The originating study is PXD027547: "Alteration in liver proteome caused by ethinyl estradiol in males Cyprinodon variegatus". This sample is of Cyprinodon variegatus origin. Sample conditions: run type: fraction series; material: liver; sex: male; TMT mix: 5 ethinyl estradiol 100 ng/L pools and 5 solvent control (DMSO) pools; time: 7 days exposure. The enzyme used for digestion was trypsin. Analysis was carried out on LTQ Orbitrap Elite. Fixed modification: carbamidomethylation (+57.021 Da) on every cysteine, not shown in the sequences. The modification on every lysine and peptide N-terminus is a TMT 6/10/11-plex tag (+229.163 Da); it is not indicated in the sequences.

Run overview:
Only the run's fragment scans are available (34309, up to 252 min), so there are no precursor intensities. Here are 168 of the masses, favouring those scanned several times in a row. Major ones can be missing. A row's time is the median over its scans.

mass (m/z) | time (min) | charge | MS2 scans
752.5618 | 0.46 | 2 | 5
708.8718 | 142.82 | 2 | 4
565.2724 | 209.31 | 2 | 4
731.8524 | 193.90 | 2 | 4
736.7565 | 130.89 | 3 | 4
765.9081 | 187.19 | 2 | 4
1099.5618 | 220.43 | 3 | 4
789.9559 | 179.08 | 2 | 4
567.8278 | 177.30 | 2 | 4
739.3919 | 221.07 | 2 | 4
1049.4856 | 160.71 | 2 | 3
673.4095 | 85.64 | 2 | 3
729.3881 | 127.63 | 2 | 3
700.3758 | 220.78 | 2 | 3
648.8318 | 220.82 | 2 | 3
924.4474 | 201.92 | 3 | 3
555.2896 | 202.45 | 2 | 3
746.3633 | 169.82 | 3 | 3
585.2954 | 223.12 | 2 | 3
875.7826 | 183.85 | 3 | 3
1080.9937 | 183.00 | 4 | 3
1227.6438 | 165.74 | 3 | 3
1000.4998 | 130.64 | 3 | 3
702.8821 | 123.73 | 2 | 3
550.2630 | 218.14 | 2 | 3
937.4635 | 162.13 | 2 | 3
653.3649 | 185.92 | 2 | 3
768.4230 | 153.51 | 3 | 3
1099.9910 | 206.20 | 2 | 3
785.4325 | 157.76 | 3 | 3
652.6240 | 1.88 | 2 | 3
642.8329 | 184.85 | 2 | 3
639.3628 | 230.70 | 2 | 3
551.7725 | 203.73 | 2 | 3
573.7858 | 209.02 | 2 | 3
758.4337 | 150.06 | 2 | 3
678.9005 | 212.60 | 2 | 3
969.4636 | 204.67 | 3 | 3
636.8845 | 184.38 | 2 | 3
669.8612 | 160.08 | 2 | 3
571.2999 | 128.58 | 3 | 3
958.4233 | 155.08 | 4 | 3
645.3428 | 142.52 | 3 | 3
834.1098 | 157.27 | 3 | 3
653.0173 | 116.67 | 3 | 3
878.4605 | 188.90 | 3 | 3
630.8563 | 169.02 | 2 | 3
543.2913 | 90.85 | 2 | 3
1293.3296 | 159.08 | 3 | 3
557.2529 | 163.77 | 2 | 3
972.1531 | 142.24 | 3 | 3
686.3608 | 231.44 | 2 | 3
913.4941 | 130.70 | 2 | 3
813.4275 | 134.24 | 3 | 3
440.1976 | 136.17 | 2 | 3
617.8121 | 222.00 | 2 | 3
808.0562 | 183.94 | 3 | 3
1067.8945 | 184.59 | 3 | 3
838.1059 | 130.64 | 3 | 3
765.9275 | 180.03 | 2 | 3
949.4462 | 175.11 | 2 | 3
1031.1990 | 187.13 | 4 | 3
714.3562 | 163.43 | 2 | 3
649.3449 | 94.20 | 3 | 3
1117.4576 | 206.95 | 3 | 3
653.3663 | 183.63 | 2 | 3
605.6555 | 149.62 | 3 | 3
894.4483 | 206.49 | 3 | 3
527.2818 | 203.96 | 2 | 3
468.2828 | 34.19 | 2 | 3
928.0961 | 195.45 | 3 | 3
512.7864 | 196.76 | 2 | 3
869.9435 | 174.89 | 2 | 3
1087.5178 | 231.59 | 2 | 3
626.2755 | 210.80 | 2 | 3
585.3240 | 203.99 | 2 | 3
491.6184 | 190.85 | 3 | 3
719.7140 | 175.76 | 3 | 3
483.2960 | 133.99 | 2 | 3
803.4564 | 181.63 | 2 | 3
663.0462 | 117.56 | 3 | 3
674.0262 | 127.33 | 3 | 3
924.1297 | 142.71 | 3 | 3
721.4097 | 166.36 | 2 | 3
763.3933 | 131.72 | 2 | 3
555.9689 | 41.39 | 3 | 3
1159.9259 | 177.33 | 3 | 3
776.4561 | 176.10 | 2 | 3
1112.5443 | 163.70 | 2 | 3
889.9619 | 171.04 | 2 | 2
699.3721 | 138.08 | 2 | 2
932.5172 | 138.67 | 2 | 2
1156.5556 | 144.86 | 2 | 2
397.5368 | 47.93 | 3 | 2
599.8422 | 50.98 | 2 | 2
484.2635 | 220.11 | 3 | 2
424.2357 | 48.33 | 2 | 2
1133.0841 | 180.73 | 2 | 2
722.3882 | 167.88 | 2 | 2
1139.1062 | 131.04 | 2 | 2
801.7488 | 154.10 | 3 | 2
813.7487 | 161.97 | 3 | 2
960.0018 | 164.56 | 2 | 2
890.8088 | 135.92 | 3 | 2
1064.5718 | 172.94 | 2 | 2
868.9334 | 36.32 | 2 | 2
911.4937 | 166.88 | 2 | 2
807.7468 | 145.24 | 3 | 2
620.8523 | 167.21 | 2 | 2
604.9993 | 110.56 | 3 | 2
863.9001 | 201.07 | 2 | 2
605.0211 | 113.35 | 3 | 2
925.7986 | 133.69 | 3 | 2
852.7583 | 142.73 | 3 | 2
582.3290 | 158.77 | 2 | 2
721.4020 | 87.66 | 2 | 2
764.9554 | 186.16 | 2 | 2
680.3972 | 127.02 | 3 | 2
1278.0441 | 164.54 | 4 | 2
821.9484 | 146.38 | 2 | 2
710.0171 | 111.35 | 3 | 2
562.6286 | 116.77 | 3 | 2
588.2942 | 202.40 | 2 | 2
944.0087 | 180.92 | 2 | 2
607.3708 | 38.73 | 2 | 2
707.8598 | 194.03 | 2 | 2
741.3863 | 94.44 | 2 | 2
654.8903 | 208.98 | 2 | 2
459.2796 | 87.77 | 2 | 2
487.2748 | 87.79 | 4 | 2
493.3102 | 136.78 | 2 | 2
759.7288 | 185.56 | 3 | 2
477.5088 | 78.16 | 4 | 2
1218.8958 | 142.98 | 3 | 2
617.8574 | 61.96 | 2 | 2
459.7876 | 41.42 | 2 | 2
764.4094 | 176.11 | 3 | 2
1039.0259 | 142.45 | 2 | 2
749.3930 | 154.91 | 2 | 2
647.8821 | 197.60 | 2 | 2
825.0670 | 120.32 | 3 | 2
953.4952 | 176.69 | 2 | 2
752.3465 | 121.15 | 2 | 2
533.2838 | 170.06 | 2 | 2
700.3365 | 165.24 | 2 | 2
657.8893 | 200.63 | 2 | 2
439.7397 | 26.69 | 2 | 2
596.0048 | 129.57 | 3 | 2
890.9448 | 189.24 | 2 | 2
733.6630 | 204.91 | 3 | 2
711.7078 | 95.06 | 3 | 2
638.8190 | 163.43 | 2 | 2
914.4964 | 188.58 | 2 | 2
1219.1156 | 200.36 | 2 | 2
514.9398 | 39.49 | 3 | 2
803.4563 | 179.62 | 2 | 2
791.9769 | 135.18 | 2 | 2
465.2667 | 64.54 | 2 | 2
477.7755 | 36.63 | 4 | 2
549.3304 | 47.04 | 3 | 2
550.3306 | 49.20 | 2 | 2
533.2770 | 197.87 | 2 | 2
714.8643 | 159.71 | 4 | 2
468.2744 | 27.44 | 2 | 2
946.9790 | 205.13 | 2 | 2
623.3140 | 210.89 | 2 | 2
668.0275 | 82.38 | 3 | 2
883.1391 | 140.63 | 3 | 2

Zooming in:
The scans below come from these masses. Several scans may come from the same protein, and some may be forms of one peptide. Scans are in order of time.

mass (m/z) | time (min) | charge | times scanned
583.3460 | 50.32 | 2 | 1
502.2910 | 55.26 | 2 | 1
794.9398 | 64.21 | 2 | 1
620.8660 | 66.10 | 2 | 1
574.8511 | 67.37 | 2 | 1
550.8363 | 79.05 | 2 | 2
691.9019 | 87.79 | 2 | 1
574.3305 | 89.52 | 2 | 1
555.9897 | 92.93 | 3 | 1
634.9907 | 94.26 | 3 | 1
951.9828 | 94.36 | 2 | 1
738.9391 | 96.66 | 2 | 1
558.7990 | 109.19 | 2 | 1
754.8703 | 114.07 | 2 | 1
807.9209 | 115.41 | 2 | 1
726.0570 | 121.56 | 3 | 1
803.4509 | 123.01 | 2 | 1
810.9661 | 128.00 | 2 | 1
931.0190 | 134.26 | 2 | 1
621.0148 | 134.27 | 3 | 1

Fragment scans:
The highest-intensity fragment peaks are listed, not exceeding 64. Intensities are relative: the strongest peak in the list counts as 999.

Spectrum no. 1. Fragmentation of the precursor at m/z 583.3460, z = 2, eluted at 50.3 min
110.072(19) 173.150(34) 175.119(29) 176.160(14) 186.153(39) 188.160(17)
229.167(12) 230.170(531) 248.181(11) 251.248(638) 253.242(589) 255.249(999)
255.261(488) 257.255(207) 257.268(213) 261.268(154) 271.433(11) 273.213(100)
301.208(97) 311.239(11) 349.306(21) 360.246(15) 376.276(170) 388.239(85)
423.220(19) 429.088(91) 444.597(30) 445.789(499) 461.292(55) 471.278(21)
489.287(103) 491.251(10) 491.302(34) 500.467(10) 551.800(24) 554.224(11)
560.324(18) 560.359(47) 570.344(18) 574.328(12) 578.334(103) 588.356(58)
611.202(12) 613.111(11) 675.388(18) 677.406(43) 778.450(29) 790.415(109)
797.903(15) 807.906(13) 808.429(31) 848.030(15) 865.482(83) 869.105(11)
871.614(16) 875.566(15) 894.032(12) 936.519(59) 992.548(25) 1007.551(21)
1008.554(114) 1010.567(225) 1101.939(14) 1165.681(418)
Peptide: ASTVSDK
Confidence in the match: 90%
Also possible: none in contention
From: Plectin b (A0A3Q2CZF4)
Annotation: 376.276 = y1 +K | 491.302 = y2 +D | 578.334 = y3 +S | 677.406 = y4 +V | 778.450 = y5 +T | 865.482 = y6 +S | 301.208 = b1 +A | 388.239 = b2 +S | 489.287 = b3 +T | 588.356 = b4 +V | 675.388 = b5 +S | 790.415 = b6 +D | 560.324 = y3-H2O | 471.278 = b3-H2O | 570.344 = b4-H2O | 273.213 = a1 | 360.246 = a2 | 461.292 = a3 | 560.359 = a4 | 1165.681 = precursor | 230.170 = cleaved tag

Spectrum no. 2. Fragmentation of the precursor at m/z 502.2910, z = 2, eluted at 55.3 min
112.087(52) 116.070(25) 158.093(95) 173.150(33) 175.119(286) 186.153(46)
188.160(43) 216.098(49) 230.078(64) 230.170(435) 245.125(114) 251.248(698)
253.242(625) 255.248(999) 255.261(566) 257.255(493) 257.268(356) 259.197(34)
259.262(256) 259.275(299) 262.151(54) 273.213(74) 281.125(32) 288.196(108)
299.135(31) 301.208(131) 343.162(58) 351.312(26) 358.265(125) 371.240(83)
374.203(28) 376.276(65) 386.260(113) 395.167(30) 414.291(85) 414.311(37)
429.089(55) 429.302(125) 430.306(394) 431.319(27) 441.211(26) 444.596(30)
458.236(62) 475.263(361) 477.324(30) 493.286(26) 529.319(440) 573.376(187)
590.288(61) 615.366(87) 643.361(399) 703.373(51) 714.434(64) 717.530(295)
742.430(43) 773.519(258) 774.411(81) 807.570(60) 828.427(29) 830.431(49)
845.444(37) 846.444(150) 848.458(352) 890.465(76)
Peptide: ALDNVSR
Confidence in the match: 99%
Also possible: none in contention
From: Apoptosis-inducing factor 1, mitochondrial (A0A3Q2GLN5)
Annotation: 175.119 = y1 +R | 262.151 = y2 +S | 475.263 = y4 +NV | 590.288 = y5 +D | 703.373 = y6 +L | 301.208 = b1 +A | 414.291 = b2 +L | 529.319 = b3 +D | 643.361 = b4 +N | 742.430 = b5 +V | 158.093 = y1-NH3 | 245.125 = y2-NH3 | 458.236 = y4-NH3 | 273.213 = a1 | 615.366 = a4 | 714.434 = a5 | 493.286 = precursor-H2O^2 | 343.162 = internal LDN | 112.087 = imm. R-NH3 | 230.170 = cleaved tag

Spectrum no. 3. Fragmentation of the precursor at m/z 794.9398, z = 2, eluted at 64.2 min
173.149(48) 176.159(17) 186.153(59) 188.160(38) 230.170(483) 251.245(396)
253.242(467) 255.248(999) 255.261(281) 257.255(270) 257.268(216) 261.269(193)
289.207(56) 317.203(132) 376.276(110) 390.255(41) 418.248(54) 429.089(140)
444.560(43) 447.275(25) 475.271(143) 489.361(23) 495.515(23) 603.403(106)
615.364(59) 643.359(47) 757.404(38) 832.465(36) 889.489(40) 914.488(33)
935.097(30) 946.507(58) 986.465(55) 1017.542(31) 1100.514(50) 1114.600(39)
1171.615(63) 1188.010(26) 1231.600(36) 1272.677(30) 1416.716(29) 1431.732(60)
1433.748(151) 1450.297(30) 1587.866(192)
Peptide: STGPAGGGGDNLK
Confidence in the match: 99%
Also possible: none in contention
From: Apoptosis-inducing factor 1, mitochondrial (A0A3Q2GLN5)
Annotation: 376.276 = y1 +K | 489.361 = y2 +L | 603.403 = y3 +N | 832.465 = y6 +GGD | 889.489 = y7 +G | 946.507 = y8 +G | 1017.542 = y9 +A | 1114.600 = y10 +P | 1171.615 = y11 +G | 1272.677 = y12 +T | 317.203 = b1 +S | 418.248 = b2 +T | 475.271 = b3 +G | 643.359 = b5 +PA | 757.404 = b7 +GG | 986.465 = b10 +GGD | 1100.514 = b11 +N | 289.207 = a1 | 390.255 = a2 | 447.275 = a3 | 615.364 = a5 | 230.170 = cleaved tag

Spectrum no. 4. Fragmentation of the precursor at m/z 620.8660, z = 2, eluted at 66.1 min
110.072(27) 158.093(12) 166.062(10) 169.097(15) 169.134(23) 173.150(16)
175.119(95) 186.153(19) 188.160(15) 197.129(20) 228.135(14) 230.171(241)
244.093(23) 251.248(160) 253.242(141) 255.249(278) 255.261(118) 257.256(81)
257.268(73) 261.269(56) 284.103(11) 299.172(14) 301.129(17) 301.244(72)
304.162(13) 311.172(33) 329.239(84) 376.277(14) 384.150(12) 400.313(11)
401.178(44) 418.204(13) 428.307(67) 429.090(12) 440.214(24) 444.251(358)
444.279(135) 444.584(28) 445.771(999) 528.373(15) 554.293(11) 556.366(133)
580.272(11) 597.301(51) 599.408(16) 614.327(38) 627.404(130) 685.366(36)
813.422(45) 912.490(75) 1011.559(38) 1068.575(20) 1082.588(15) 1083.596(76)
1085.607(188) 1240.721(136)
Peptide: VVQAPVNER
Confidence in the match: 99%
Also possible: none in contention
From: Methionine aminopeptidase 2 (METAP2, A0A3Q2FXX8)
Annotation: 175.119 = y1 +R | 304.162 = y2 +E | 418.204 = y3 +N | 614.327 = y5 +PV | 685.366 = y6 +A | 813.422 = y7 +Q | 912.490 = y8 +V | 329.239 = b1 +V | 428.307 = b2 +V | 556.366 = b3 +Q | 627.404 = b4 +A | 158.093 = y1-NH3 | 401.178 = y3-NH3 | 597.301 = y5-NH3 | 301.244 = a1 | 400.313 = a2 | 528.373 = a3 | 599.408 = a4 | 1240.721 = precursor | 299.172 = internal VQA | 311.172 = internal PVN | 440.214 = internal PVNE | 230.171 = cleaved tag

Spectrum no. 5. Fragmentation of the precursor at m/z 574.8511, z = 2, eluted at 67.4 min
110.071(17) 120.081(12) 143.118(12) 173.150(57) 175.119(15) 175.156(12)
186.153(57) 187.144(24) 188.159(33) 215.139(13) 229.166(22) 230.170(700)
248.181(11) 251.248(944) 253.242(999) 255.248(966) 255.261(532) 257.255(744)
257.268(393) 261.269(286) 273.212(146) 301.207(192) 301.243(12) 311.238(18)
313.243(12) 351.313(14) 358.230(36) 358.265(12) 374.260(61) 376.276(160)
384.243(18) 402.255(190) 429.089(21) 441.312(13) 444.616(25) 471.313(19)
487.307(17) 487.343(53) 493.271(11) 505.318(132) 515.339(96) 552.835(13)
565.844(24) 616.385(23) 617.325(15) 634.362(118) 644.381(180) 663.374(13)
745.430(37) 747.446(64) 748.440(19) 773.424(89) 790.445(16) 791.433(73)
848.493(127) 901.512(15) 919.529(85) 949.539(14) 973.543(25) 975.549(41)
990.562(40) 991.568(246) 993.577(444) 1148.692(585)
Peptide: ATLAFLQR
Confidence in the match: 85%
Also possible: none in contention
From: Platelet-activating factor acetylhydrolase (A0A3Q2FCP2)
Annotation: 175.119 = y1 +R | 634.362 = y5 | 747.446 = y6 +L | 848.493 = y7 +T | 301.207 = b1 +A | 402.255 = b2 +T | 515.339 = b3 +L | 384.243 = b2-H2O | 273.212 = a1 | 374.260 = a2 | 487.343 = a3 | 565.844 = precursor-H2O^2 | 1148.692 = precursor | 120.081 = imm. F | 230.170 = cleaved tag

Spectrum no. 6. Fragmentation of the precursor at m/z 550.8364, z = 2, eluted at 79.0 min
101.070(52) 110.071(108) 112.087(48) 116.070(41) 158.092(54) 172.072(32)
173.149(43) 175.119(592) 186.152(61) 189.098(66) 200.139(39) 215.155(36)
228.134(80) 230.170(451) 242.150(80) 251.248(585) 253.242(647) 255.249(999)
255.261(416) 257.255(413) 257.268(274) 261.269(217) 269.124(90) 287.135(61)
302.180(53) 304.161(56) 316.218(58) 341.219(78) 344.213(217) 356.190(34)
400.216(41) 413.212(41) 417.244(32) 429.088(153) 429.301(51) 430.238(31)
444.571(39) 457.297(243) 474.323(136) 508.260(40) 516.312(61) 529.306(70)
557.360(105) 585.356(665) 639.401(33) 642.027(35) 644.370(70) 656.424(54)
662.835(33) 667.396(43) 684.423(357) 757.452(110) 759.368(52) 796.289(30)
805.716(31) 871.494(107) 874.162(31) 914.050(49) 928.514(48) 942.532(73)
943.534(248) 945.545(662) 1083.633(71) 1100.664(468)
Peptide: NLQVIER
Confidence in the match: 99%
Also possible: none in contention
From: Apoptosis-inducing factor 1, mitochondrial (A0A3Q2GLN5)
Annotation: 175.119 = y1 +R | 304.161 = y2 +E | 417.244 = y3 +I | 516.312 = y4 +V | 644.370 = y5 +Q | 757.452 = y6 +L | 344.213 = b1 +N | 457.297 = b2 +L | 585.356 = b3 +Q | 684.423 = b4 +V | 158.092 = y1-NH3 | 287.135 = y2-NH3 | 400.216 = y3-NH3 | 667.396 = b4-NH3 | 316.218 = a1 | 429.301 = a2 | 557.360 = a3 | 656.424 = a4 | 1100.664 = precursor | 341.219 = internal LQV | 101.070 = imm. Q | 112.087 = imm. R-NH3 | 230.170 = cleaved tag

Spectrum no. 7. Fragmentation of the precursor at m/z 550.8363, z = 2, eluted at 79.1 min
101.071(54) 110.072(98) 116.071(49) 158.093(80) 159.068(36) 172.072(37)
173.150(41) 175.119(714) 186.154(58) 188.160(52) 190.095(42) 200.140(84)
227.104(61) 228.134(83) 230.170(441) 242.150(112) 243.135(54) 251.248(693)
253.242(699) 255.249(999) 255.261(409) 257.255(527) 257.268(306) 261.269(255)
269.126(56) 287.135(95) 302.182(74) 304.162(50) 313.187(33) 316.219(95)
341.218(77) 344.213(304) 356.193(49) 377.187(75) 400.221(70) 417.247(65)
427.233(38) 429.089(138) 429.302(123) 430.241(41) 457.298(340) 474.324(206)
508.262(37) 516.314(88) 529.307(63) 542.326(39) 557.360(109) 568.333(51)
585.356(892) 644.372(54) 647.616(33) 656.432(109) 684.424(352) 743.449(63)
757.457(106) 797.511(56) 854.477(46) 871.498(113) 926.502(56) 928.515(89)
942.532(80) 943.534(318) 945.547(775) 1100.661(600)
Same precursor as scan 6 and at about the same time. Shared peaks include scan 6's b3, b4, y1, y2, y3, y4, y5 and y6.
Peptide: NLQVIER
Confidence in the match: 99%
Also possible: none in contention
From: Apoptosis-inducing factor 1, mitochondrial (A0A3Q2GLN5)
Annotation: 175.119 = y1 +R | 304.162 = y2 +E | 417.247 = y3 +I | 516.314 = y4 +V | 644.372 = y5 +Q | 757.457 = y6 +L | 344.213 = b1 +N | 457.298 = b2 +L | 585.356 = b3 +Q | 684.424 = b4 +V | 797.511 = b5 +I | 158.093 = y1-NH3 | 287.135 = y2-NH3 | 400.221 = y3-NH3 | 568.333 = b3-NH3 | 316.219 = a1 | 429.302 = a2 | 557.360 = a3 | 656.432 = a4 | 542.326 = precursor-NH3^2 | 1100.661 = precursor | 341.218 = internal LQV | 101.071 = imm. Q | 230.170 = cleaved tag

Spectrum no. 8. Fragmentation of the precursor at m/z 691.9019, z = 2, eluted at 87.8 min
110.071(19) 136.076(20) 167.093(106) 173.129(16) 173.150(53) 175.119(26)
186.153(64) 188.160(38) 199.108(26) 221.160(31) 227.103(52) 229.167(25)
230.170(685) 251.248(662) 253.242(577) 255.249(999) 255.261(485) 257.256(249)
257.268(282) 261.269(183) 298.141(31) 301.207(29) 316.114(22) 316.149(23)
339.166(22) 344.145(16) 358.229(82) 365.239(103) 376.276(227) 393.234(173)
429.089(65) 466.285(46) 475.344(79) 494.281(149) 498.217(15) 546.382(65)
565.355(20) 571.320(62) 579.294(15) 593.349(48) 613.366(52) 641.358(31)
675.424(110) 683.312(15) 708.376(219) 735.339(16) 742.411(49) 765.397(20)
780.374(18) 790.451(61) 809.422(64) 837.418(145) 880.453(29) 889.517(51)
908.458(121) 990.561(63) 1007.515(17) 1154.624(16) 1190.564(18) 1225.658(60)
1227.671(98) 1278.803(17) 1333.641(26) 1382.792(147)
Peptide: YTVDEAVK
Confidence in the match: 99%
Also possible: none in contention
From: Plectin b (A0A3Q2CZF4)
Annotation: 376.276 = y1 +K | 475.344 = y2 +V | 546.382 = y3 +A | 675.424 = y4 +E | 790.451 = y5 +D | 889.517 = y6 +V | 990.561 = y7 +T | 393.234 = b1 +Y | 494.281 = b2 +T | 593.349 = b3 +V | 708.376 = b4 +D | 837.418 = b5 +E | 908.458 = b6 +A | 1007.515 = b7 +V | 365.239 = a1 | 466.285 = a2 | 565.355 = a3 | 809.422 = a5 | 1382.792 = precursor | 298.141 = internal TVD-H2O | 316.114 = internal DEA | 316.149 = internal TVD | 344.145 = internal VDE | 136.076 = imm. Y | 230.170 = cleaved tag

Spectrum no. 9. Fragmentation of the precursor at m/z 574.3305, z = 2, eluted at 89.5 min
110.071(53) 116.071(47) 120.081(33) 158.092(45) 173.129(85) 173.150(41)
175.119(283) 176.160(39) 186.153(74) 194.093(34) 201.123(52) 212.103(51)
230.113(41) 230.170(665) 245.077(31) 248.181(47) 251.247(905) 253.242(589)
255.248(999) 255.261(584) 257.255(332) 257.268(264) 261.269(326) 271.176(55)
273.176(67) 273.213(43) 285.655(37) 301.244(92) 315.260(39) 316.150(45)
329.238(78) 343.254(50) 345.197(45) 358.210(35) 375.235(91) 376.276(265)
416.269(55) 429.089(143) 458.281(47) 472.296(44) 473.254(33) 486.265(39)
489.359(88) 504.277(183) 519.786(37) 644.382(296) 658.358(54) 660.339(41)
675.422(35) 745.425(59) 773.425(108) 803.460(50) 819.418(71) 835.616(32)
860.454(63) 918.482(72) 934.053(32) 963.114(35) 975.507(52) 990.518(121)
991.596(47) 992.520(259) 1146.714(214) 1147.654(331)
Peptide: VSLDESIR
Confidence in the match: 98%
Also possible: none in contention
From: Plectin b (A0A3Q2CZF4)
Annotation: 175.119 = y1 +R | 375.235 = y3 +SI | 504.277 = y4 +E | 819.418 = y7 +SLD | 329.238 = b1 +V | 416.269 = b2 +S | 644.382 = b4 +LD | 773.425 = b5 +E | 860.454 = b6 +S | 158.092 = y1-NH3 | 271.176 = y2-NH3 | 358.210 = y3-NH3 | 486.265 = y4-H2O | 301.244 = a1 | 745.425 = a5 | 1147.654 = precursor | 230.170 = cleaved tag

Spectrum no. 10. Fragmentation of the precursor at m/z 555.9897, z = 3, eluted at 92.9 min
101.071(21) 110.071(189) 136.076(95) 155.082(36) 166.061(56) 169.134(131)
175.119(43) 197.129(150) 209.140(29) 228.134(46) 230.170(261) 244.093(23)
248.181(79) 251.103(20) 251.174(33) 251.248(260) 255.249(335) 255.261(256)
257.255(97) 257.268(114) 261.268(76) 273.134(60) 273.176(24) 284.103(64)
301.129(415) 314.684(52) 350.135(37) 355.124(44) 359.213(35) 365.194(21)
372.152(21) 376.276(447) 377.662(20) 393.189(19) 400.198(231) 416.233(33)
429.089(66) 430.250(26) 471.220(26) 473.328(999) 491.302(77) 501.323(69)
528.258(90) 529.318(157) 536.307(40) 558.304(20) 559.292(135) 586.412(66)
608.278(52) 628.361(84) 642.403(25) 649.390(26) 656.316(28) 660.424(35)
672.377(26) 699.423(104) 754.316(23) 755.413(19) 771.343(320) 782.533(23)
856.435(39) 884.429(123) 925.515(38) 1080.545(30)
Peptide: EGLIGPELHDK
Confidence in the match: 99%
Also possible: none in contention
From: Plectin b (A0A3Q2CZF4)
Annotation: 376.276 = y1 +K | 491.302 = y2 +D | 628.361 = y3 +H | 314.684 = y3^2 | 359.213 = b1 +E | 416.233 = b2 +G | 529.318 = b3 +L | 642.403 = b4 +I | 699.423 = b5 +G | 925.515 = b7 +PE | 501.323 = a3 | 110.071 = imm. H | 230.170 = cleaved tag

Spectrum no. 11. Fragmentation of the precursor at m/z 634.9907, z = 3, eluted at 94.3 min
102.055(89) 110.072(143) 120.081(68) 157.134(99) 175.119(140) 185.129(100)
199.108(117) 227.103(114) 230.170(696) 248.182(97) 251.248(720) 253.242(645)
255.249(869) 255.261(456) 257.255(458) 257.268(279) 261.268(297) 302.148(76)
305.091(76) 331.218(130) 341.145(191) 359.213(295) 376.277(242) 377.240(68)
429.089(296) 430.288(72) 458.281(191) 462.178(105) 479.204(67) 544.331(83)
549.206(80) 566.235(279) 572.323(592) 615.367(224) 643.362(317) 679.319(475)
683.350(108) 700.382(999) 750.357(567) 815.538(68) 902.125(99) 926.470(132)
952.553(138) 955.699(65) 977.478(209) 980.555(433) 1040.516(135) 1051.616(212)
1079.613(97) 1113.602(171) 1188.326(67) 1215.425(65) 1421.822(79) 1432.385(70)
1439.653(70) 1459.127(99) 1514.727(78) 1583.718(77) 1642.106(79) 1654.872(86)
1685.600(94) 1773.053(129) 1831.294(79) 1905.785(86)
Peptide: EVNAGPENLAISCGSR
Confidence in the match: 99%
Also possible: none in contention
From: Dolichyl-phosphate beta-glucosyltransferase (A0A3Q2DZY3)
Annotation: 175.119 = y1 +R | 479.204 = y4 +CGS | 566.235 = y5 +S | 679.319 = y6 +I | 750.357 = y7 +A | 977.478 = y9 +NL | 359.213 = b1 +E | 458.281 = b2 +V | 572.323 = b3 +N | 643.362 = b4 +A | 700.382 = b5 +G | 926.470 = b7 +PE | 1040.516 = b8 +N | 302.148 = y3-NH3 | 462.178 = y4-NH3 | 549.206 = y5-NH3 | 683.350 = b5-NH3 | 331.218 = a1 | 430.288 = a2 | 544.331 = a3 | 615.367 = a4 | 305.091 = internal SCG | 341.145 = internal PEN | 102.055 = imm. E | 230.170 = cleaved tag

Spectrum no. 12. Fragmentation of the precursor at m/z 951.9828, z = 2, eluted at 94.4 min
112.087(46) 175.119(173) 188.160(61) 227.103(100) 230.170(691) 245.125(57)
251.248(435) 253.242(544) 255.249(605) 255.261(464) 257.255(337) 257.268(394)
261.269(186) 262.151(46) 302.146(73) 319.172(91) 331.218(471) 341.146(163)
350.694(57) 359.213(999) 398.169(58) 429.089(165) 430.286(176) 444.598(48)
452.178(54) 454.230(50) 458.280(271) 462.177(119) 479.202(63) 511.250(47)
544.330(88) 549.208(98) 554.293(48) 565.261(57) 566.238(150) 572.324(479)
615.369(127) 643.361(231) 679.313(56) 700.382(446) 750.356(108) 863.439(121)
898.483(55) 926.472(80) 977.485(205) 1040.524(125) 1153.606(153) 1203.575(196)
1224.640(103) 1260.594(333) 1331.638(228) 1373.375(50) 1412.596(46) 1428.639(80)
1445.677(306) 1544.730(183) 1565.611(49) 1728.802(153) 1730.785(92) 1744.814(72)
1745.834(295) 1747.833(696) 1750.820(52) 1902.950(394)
The same neutral mass as scan 11, in a different charge state and at about the same time. Recurring here: that scan's b7, b8, y1, y4, y5, y6, y7 and y9.
Peptide: EVNAGPENLAISCGSR
Confidence in the match: 99%
Also possible: none in contention
From: Dolichyl-phosphate beta-glucosyltransferase (A0A3Q2DZY3)
Annotation: 175.119 = y1 +R | 262.151 = y2 +S | 319.172 = y3 +G | 479.202 = y4 +C | 566.238 = y5 +S | 679.313 = y6 +I | 750.356 = y7 +A | 863.439 = y8 +L | 977.485 = y9 +N | 1203.575 = y11 +PE | 1260.594 = y12 +G | 1331.638 = y13 +A | 1445.677 = y14 +N | 359.213 = b1 +E | 458.280 = b2 +V | 572.324 = b3 +N | 643.361 = b4 +A | 700.382 = b5 +G | 926.472 = b7 +PE | 1040.524 = b8 +N | 1153.606 = b9 +L | 1224.640 = b10 +A | 245.125 = y2-NH3 | 302.146 = y3-NH3 | 462.177 = y4-NH3 | 549.208 = y5-NH3 | 331.218 = a1 | 430.286 = a2 | 544.330 = a3 | 615.369 = a4 | 898.483 = a7 | 1902.950 = precursor | 227.103 = internal PE | 341.146 = internal PEN | 398.169 = internal GPEN | 454.230 = internal PENL | 112.087 = imm. R-NH3 | 230.170 = cleaved tag

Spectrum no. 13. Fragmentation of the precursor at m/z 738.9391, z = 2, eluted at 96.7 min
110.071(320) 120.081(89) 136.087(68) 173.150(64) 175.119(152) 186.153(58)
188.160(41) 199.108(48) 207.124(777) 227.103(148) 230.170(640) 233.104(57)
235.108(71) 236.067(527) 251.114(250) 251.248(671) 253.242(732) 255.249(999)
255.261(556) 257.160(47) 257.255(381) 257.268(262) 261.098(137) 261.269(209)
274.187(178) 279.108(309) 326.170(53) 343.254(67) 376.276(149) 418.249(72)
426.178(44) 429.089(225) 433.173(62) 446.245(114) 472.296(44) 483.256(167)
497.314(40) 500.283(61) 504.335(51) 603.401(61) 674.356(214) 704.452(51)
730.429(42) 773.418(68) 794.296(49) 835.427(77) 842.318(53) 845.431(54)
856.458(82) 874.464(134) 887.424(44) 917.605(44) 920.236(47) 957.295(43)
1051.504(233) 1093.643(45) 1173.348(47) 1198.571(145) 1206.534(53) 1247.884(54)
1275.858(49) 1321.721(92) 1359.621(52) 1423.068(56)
Peptide: SELDVTVQK
Confidence in the match: 85%
Also possible: none in contention
From: Plectin b (A0A3Q2CZF4)
Annotation: 376.276 = y1 +K | 504.335 = y2 +Q | 603.401 = y3 +V | 704.452 = y4 +T | 446.245 = b2 +SE | 674.356 = b4 +LD | 773.418 = b5 +V | 874.464 = b6 +T | 856.458 = b6-H2O | 418.249 = a2 | 730.429 = precursor-NH3^2 | 230.170 = cleaved tag

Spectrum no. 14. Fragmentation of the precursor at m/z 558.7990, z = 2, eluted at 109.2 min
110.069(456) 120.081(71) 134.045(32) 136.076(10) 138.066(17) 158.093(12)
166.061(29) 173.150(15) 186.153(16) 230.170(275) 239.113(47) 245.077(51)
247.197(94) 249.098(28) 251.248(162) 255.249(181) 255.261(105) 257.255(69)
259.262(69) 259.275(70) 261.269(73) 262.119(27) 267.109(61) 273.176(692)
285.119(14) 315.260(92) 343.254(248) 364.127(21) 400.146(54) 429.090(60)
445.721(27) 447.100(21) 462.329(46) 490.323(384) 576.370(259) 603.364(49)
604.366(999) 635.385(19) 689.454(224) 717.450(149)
Peptide: LFNIHED
Confidence in the match: 95%
Also possible: none in contention
From: Apoptosis-inducing factor 1, mitochondrial (A0A3Q2GLN5)
Annotation: 134.045 = y1 +D | 400.146 = y3 +HE | 343.254 = b1 +L | 490.323 = b2 +F | 604.366 = b3 +N | 717.450 = b4 +I | 245.077 = y2-H2O | 315.260 = a1 | 462.329 = a2 | 576.370 = a3 | 689.454 = a4 | 239.113 = internal HE-CO | 249.098 = internal HE-H2O | 262.119 = internal FN | 267.109 = internal HE | 120.081 = imm. F | 230.170 = cleaved tag

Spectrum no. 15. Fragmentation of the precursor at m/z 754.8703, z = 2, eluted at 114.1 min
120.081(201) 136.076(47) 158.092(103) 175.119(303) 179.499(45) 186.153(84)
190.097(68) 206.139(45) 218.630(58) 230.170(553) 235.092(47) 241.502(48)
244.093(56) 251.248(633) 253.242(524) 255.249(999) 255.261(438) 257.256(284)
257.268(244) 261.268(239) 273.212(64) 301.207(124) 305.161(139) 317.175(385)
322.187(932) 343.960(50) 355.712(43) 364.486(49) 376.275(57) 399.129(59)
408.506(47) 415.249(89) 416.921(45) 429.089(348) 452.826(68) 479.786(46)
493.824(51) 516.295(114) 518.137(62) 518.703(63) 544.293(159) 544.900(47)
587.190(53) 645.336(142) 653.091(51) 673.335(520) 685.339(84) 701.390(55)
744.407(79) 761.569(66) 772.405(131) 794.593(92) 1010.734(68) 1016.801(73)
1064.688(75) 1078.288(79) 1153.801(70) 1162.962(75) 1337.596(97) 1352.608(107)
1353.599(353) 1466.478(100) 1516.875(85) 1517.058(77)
Peptide: ANEEVWNDFR
Confidence in the match: 99%
Also possible: none in contention
From: Methionine aminopeptidase 2 (METAP2, A0A3Q2FXX8)
Annotation: 175.119 = y1 +R | 322.187 = y2 +F | 301.207 = b1 +A | 415.249 = b2 +N | 544.293 = b3 +E | 673.335 = b4 +E | 772.405 = b5 +V | 158.092 = y1-NH3 | 305.161 = y2-NH3 | 273.212 = a1 | 516.295 = a3 | 645.336 = a4 | 744.407 = a5 | 120.081 = imm. F | 230.170 = cleaved tag

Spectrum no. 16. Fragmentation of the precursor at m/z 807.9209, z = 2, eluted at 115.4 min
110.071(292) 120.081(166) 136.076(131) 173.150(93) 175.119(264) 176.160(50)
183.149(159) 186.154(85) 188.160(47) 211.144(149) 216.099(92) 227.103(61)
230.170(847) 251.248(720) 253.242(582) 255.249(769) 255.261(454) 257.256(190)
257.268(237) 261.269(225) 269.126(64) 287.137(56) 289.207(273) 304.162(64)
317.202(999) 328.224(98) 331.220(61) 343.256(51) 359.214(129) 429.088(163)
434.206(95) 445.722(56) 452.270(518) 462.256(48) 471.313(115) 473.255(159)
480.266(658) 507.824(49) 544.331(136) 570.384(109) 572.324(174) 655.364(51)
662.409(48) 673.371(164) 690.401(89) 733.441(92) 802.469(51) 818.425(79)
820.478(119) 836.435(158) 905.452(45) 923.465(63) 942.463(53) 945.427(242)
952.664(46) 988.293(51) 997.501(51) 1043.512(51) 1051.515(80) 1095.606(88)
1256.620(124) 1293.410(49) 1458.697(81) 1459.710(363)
Peptide: ENVTYSQLFER
Confidence in the match: 99%
Also possible: none in contention
From: Plectin b (A0A3Q2CZF4)
Annotation: 175.119 = y1 +R | 304.162 = y2 +E | 942.463 = y7 | 1043.512 = y8 +T | 1256.620 = y10 +NV | 359.214 = b1 +E | 473.255 = b2 +N | 572.324 = b3 +V | 673.371 = b4 +T | 836.435 = b5 +Y | 923.465 = b6 +S | 1051.515 = b7 +Q | 287.137 = y2-NH3 | 434.206 = y3-NH3 | 655.364 = b4-H2O | 818.425 = b5-H2O | 905.452 = b6-H2O | 331.220 = a1 | 544.331 = a3 | 120.081 = imm. F | 136.076 = imm. Y | 230.170 = cleaved tag
Probable co-eluting peptide: LQVYSFAGEHLPESQAEER/3 at m/z 807.08, with 471.313 = b2 | 570.384 = b3 | 733.441 = b4 | 820.478 = b5 | 945.427 = y8 | 1095.606 = b8

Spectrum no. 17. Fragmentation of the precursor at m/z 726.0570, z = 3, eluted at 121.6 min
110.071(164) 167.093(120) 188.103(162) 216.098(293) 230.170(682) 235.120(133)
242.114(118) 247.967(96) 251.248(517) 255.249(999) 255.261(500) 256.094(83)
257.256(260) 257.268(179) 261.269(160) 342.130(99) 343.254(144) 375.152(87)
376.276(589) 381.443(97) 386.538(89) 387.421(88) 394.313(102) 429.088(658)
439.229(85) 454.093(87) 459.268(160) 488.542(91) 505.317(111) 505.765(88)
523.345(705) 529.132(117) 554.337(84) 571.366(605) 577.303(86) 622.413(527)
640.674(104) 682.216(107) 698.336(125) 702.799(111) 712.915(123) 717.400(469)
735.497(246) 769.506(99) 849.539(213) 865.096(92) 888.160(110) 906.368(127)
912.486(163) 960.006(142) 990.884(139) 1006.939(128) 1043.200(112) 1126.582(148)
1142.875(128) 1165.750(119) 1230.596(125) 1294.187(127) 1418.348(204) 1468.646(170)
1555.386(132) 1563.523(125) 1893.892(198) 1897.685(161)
Peptide: LLDPEDVDVPHPDEK
Confidence in the match: 99%
Also possible: none in contention
From: Plectin b (A0A3Q2CZF4)
Annotation: 376.276 = y1 +K | 505.317 = y2 +E | 717.400 = y4 +PD | 343.254 = b1 +L | 571.366 = b3 +LD | 912.486 = b6 +PED | 1126.582 = b8 +VD | 110.071 = imm. H | 230.170 = cleaved tag

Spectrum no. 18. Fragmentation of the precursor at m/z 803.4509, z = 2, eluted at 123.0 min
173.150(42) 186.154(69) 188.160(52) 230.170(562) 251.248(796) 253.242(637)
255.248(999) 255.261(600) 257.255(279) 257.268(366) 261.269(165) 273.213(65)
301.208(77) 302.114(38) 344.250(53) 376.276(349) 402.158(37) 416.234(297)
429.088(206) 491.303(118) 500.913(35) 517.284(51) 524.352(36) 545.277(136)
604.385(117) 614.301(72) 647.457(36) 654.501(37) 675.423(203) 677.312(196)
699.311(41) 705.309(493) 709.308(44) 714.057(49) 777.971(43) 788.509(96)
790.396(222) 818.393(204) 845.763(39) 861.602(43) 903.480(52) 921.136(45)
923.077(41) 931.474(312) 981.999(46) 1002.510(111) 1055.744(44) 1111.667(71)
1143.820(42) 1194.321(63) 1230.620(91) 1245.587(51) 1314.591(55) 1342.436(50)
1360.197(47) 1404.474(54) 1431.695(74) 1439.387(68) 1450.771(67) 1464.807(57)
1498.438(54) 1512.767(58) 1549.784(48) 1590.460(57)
Peptide: ADECILALDK
Confidence in the match: 99%
Also possible: none in contention
From: Platelet-activating factor acetylhydrolase (A0A3Q2FCP2)
Annotation: 376.276 = y1 +K | 491.303 = y2 +D | 604.385 = y3 +L | 675.423 = y4 +A | 788.509 = y5 +L | 301.208 = b1 +A | 416.234 = b2 +D | 545.277 = b3 +E | 705.309 = b4 +C | 818.393 = b5 +I | 931.474 = b6 +L | 1002.510 = b7 +A | 1230.620 = b9 +LD | 273.213 = a1 | 517.284 = a3 | 677.312 = a4 | 790.396 = a5 | 903.480 = a6 | 230.170 = cleaved tag

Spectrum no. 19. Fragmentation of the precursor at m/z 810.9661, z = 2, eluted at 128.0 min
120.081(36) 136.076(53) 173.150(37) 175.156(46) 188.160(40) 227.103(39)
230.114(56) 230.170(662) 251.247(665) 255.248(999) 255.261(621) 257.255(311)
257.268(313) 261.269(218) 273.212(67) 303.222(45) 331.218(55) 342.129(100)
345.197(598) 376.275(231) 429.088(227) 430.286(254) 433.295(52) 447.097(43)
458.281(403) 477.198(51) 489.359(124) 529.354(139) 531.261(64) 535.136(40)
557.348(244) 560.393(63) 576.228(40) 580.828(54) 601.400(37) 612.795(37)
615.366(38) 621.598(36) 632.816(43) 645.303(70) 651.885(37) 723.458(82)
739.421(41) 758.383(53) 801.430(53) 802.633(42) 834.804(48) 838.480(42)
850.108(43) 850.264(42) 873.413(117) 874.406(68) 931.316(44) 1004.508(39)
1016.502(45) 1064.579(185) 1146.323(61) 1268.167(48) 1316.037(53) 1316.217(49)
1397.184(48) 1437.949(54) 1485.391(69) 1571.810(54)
Peptide: DLVPEDYALK
Confidence in the match: 99%
Also possible: none in contention
From: Plectin b (A0A3Q2CZF4)
Annotation: 376.275 = y1 +K | 489.359 = y2 +L | 560.393 = y3 +A | 723.458 = y4 +Y | 838.480 = y5 +D | 1064.579 = y7 +PE | 345.197 = b1 +D | 458.281 = b2 +L | 557.348 = b3 +V | 430.286 = a2 | 529.354 = a3 | 342.129 = internal PED | 576.228 = internal PEDYA | 136.076 = imm. Y | 230.170 = cleaved tag

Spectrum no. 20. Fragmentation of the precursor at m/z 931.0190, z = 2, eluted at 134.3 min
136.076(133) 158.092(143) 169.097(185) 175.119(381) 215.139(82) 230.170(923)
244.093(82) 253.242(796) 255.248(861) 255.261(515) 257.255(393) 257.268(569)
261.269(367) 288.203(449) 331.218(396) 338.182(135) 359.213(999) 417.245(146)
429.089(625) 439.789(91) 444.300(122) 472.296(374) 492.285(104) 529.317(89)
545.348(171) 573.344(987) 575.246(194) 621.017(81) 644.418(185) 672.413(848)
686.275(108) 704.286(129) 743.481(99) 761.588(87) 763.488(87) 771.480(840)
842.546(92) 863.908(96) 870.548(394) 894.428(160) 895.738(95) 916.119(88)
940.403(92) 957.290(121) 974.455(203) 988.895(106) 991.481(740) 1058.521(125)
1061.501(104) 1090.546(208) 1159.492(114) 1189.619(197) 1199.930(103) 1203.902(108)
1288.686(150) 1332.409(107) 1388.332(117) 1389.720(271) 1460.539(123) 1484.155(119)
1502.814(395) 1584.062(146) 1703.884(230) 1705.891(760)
Peptide: ELTVVVPAYNEELR
Confidence in the match: 99%
Also possible: none in contention
From: Dolichyl-phosphate beta-glucosyltransferase (A0A3Q2DZY3)
Annotation: 175.119 = y1 +R | 288.203 = y2 +L | 417.245 = y3 +E | 894.428 = y7 | 991.481 = y8 +P | 1090.546 = y9 +V | 1189.619 = y10 +V | 1288.686 = y11 +V | 1502.814 = y13 +LT | 359.213 = b1 +E | 472.296 = b2 +L | 573.344 = b3 +T | 672.413 = b4 +V | 771.480 = b5 +V | 870.548 = b6 +V | 158.092 = y1-NH3 | 974.455 = y8-NH3 | 331.218 = a1 | 444.300 = a2 | 545.348 = a3 | 644.418 = a4 | 743.481 = a5 | 169.097 = internal PA | 215.139 = internal LT | 244.093 = internal NE | 575.246 = internal PAYNE | 704.286 = internal PAYNEE | 136.076 = imm. Y | 230.170 = cleaved tag

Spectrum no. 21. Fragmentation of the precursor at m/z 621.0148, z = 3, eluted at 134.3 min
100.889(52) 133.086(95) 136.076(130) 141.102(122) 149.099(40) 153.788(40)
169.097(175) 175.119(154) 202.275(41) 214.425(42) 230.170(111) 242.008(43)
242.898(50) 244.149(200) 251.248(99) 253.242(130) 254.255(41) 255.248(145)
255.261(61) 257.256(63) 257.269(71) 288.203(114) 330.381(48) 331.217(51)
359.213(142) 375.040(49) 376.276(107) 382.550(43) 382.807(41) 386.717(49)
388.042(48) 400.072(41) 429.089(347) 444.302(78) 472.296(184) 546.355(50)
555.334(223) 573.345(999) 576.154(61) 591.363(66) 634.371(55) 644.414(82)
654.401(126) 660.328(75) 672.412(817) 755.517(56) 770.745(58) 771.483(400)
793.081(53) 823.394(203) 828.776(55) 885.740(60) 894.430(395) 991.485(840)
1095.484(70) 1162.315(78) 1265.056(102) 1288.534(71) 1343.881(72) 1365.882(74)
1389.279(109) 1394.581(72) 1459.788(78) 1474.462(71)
The same neutral mass as scan 20, at another charge and at about the same time. Shared peaks include that scan's b2, b3, b4, b5, y1, y2, y7 and y8.
Peptide: ELTVVVPAYNEELR
Confidence in the match: 99%
Also possible: none in contention
From: Dolichyl-phosphate beta-glucosyltransferase (A0A3Q2DZY3)
Annotation: 175.119 = y1 +R | 288.203 = y2 +L | 660.328 = y5 +NEE | 823.394 = y6 +Y | 894.430 = y7 +A | 991.485 = y8 +P | 359.213 = b1 +E | 472.296 = b2 +L | 573.345 = b3 +T | 672.412 = b4 +V | 771.483 = b5 +V | 555.334 = b3-H2O | 654.401 = b4-H2O | 331.217 = a1 | 444.302 = a2 | 644.414 = a4 | 141.102 = internal PA-CO | 169.097 = internal PA | 136.076 = imm. Y | 230.170 = cleaved tag

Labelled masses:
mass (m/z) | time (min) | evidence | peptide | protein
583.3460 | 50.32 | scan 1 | ASTVSDK | Plectin b (A0A3Q2CZF4)
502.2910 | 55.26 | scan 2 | ALDNVSR | Apoptosis-inducing factor 1, mitochondrial (A0A3Q2GLN5)
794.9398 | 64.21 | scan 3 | STGPAGGGGDNLK | Apoptosis-inducing factor 1, mitochondrial (A0A3Q2GLN5)
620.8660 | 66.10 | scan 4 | VVQAPVNER | METAP2
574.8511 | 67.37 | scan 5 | ATLAFLQR | Platelet-activating factor acetylhydrolase (A0A3Q2FCP2)
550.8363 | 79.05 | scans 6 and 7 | NLQVIER | Apoptosis-inducing factor 1, mitochondrial (A0A3Q2GLN5)
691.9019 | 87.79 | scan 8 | YTVDEAVK | Plectin b (A0A3Q2CZF4)
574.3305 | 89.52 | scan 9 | VSLDESIR | Plectin b (A0A3Q2CZF4)
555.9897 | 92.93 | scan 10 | EGLIGPELHDK | Plectin b (A0A3Q2CZF4)
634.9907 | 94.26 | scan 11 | EVNAGPENLAISCGSR | Dolichyl-phosphate beta-glucosyltransferase (A0A3Q2DZY3)
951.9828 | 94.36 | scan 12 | EVNAGPENLAISCGSR | Dolichyl-phosphate beta-glucosyltransferase (A0A3Q2DZY3)
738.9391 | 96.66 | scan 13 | SELDVTVQK | Plectin b (A0A3Q2CZF4)
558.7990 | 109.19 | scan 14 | LFNIHED | Apoptosis-inducing factor 1, mitochondrial (A0A3Q2GLN5)
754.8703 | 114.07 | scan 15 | ANEEVWNDFR | METAP2
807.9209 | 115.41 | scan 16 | ENVTYSQLFER | Plectin b (A0A3Q2CZF4)
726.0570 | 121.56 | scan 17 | LLDPEDVDVPHPDEK | Plectin b (A0A3Q2CZF4)
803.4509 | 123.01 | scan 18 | ADECILALDK | Platelet-activating factor acetylhydrolase (A0A3Q2FCP2)
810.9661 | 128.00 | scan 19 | DLVPEDYALK | Plectin b (A0A3Q2CZF4)
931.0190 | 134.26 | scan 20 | ELTVVVPAYNEELR | Dolichyl-phosphate beta-glucosyltransferase (A0A3Q2DZY3)
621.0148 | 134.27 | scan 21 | ELTVVVPAYNEELR | Dolichyl-phosphate beta-glucosyltransferase (A0A3Q2DZY3)

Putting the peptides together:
- Scans 1, 8, 9, 10, 13, 16, 17 and 19: 8 peptides of Plectin b (A0A3Q2CZF4). These scans cover residues 1517-1531, 2345-2353, 2436-2442, 4030-4040, 4349-4356, 4461-4471, 5060-5069 and 5677-5684 of its 5802 residues.
- Scans 2, 3, 6, 7 and 14: 4 peptides of Apoptosis-inducing factor 1, mitochondrial (A0A3Q2GLN5). These scans cover residues 46-58, 296-302, 322-328 and 634-640 of its 640 residues.
- Scans 4 and 15: 2 peptides of Methionine aminopeptidase 2 (METAP2, A0A3Q2FXX8). These scans cover residues 10-18 and 162-171 of its 479 residues.
- Scans 5 and 18: 2 peptides of Platelet-activating factor acetylhydrolase (A0A3Q2FCP2). These scans cover residues 232-241 and 393-400 of its 435 residues.
- Scans 11, 12, 20 and 21: 2 peptides of Dolichyl-phosphate beta-glucosyltransferase (A0A3Q2DZY3). These scans cover residues 64-77 and 180-195 of its 322 residues.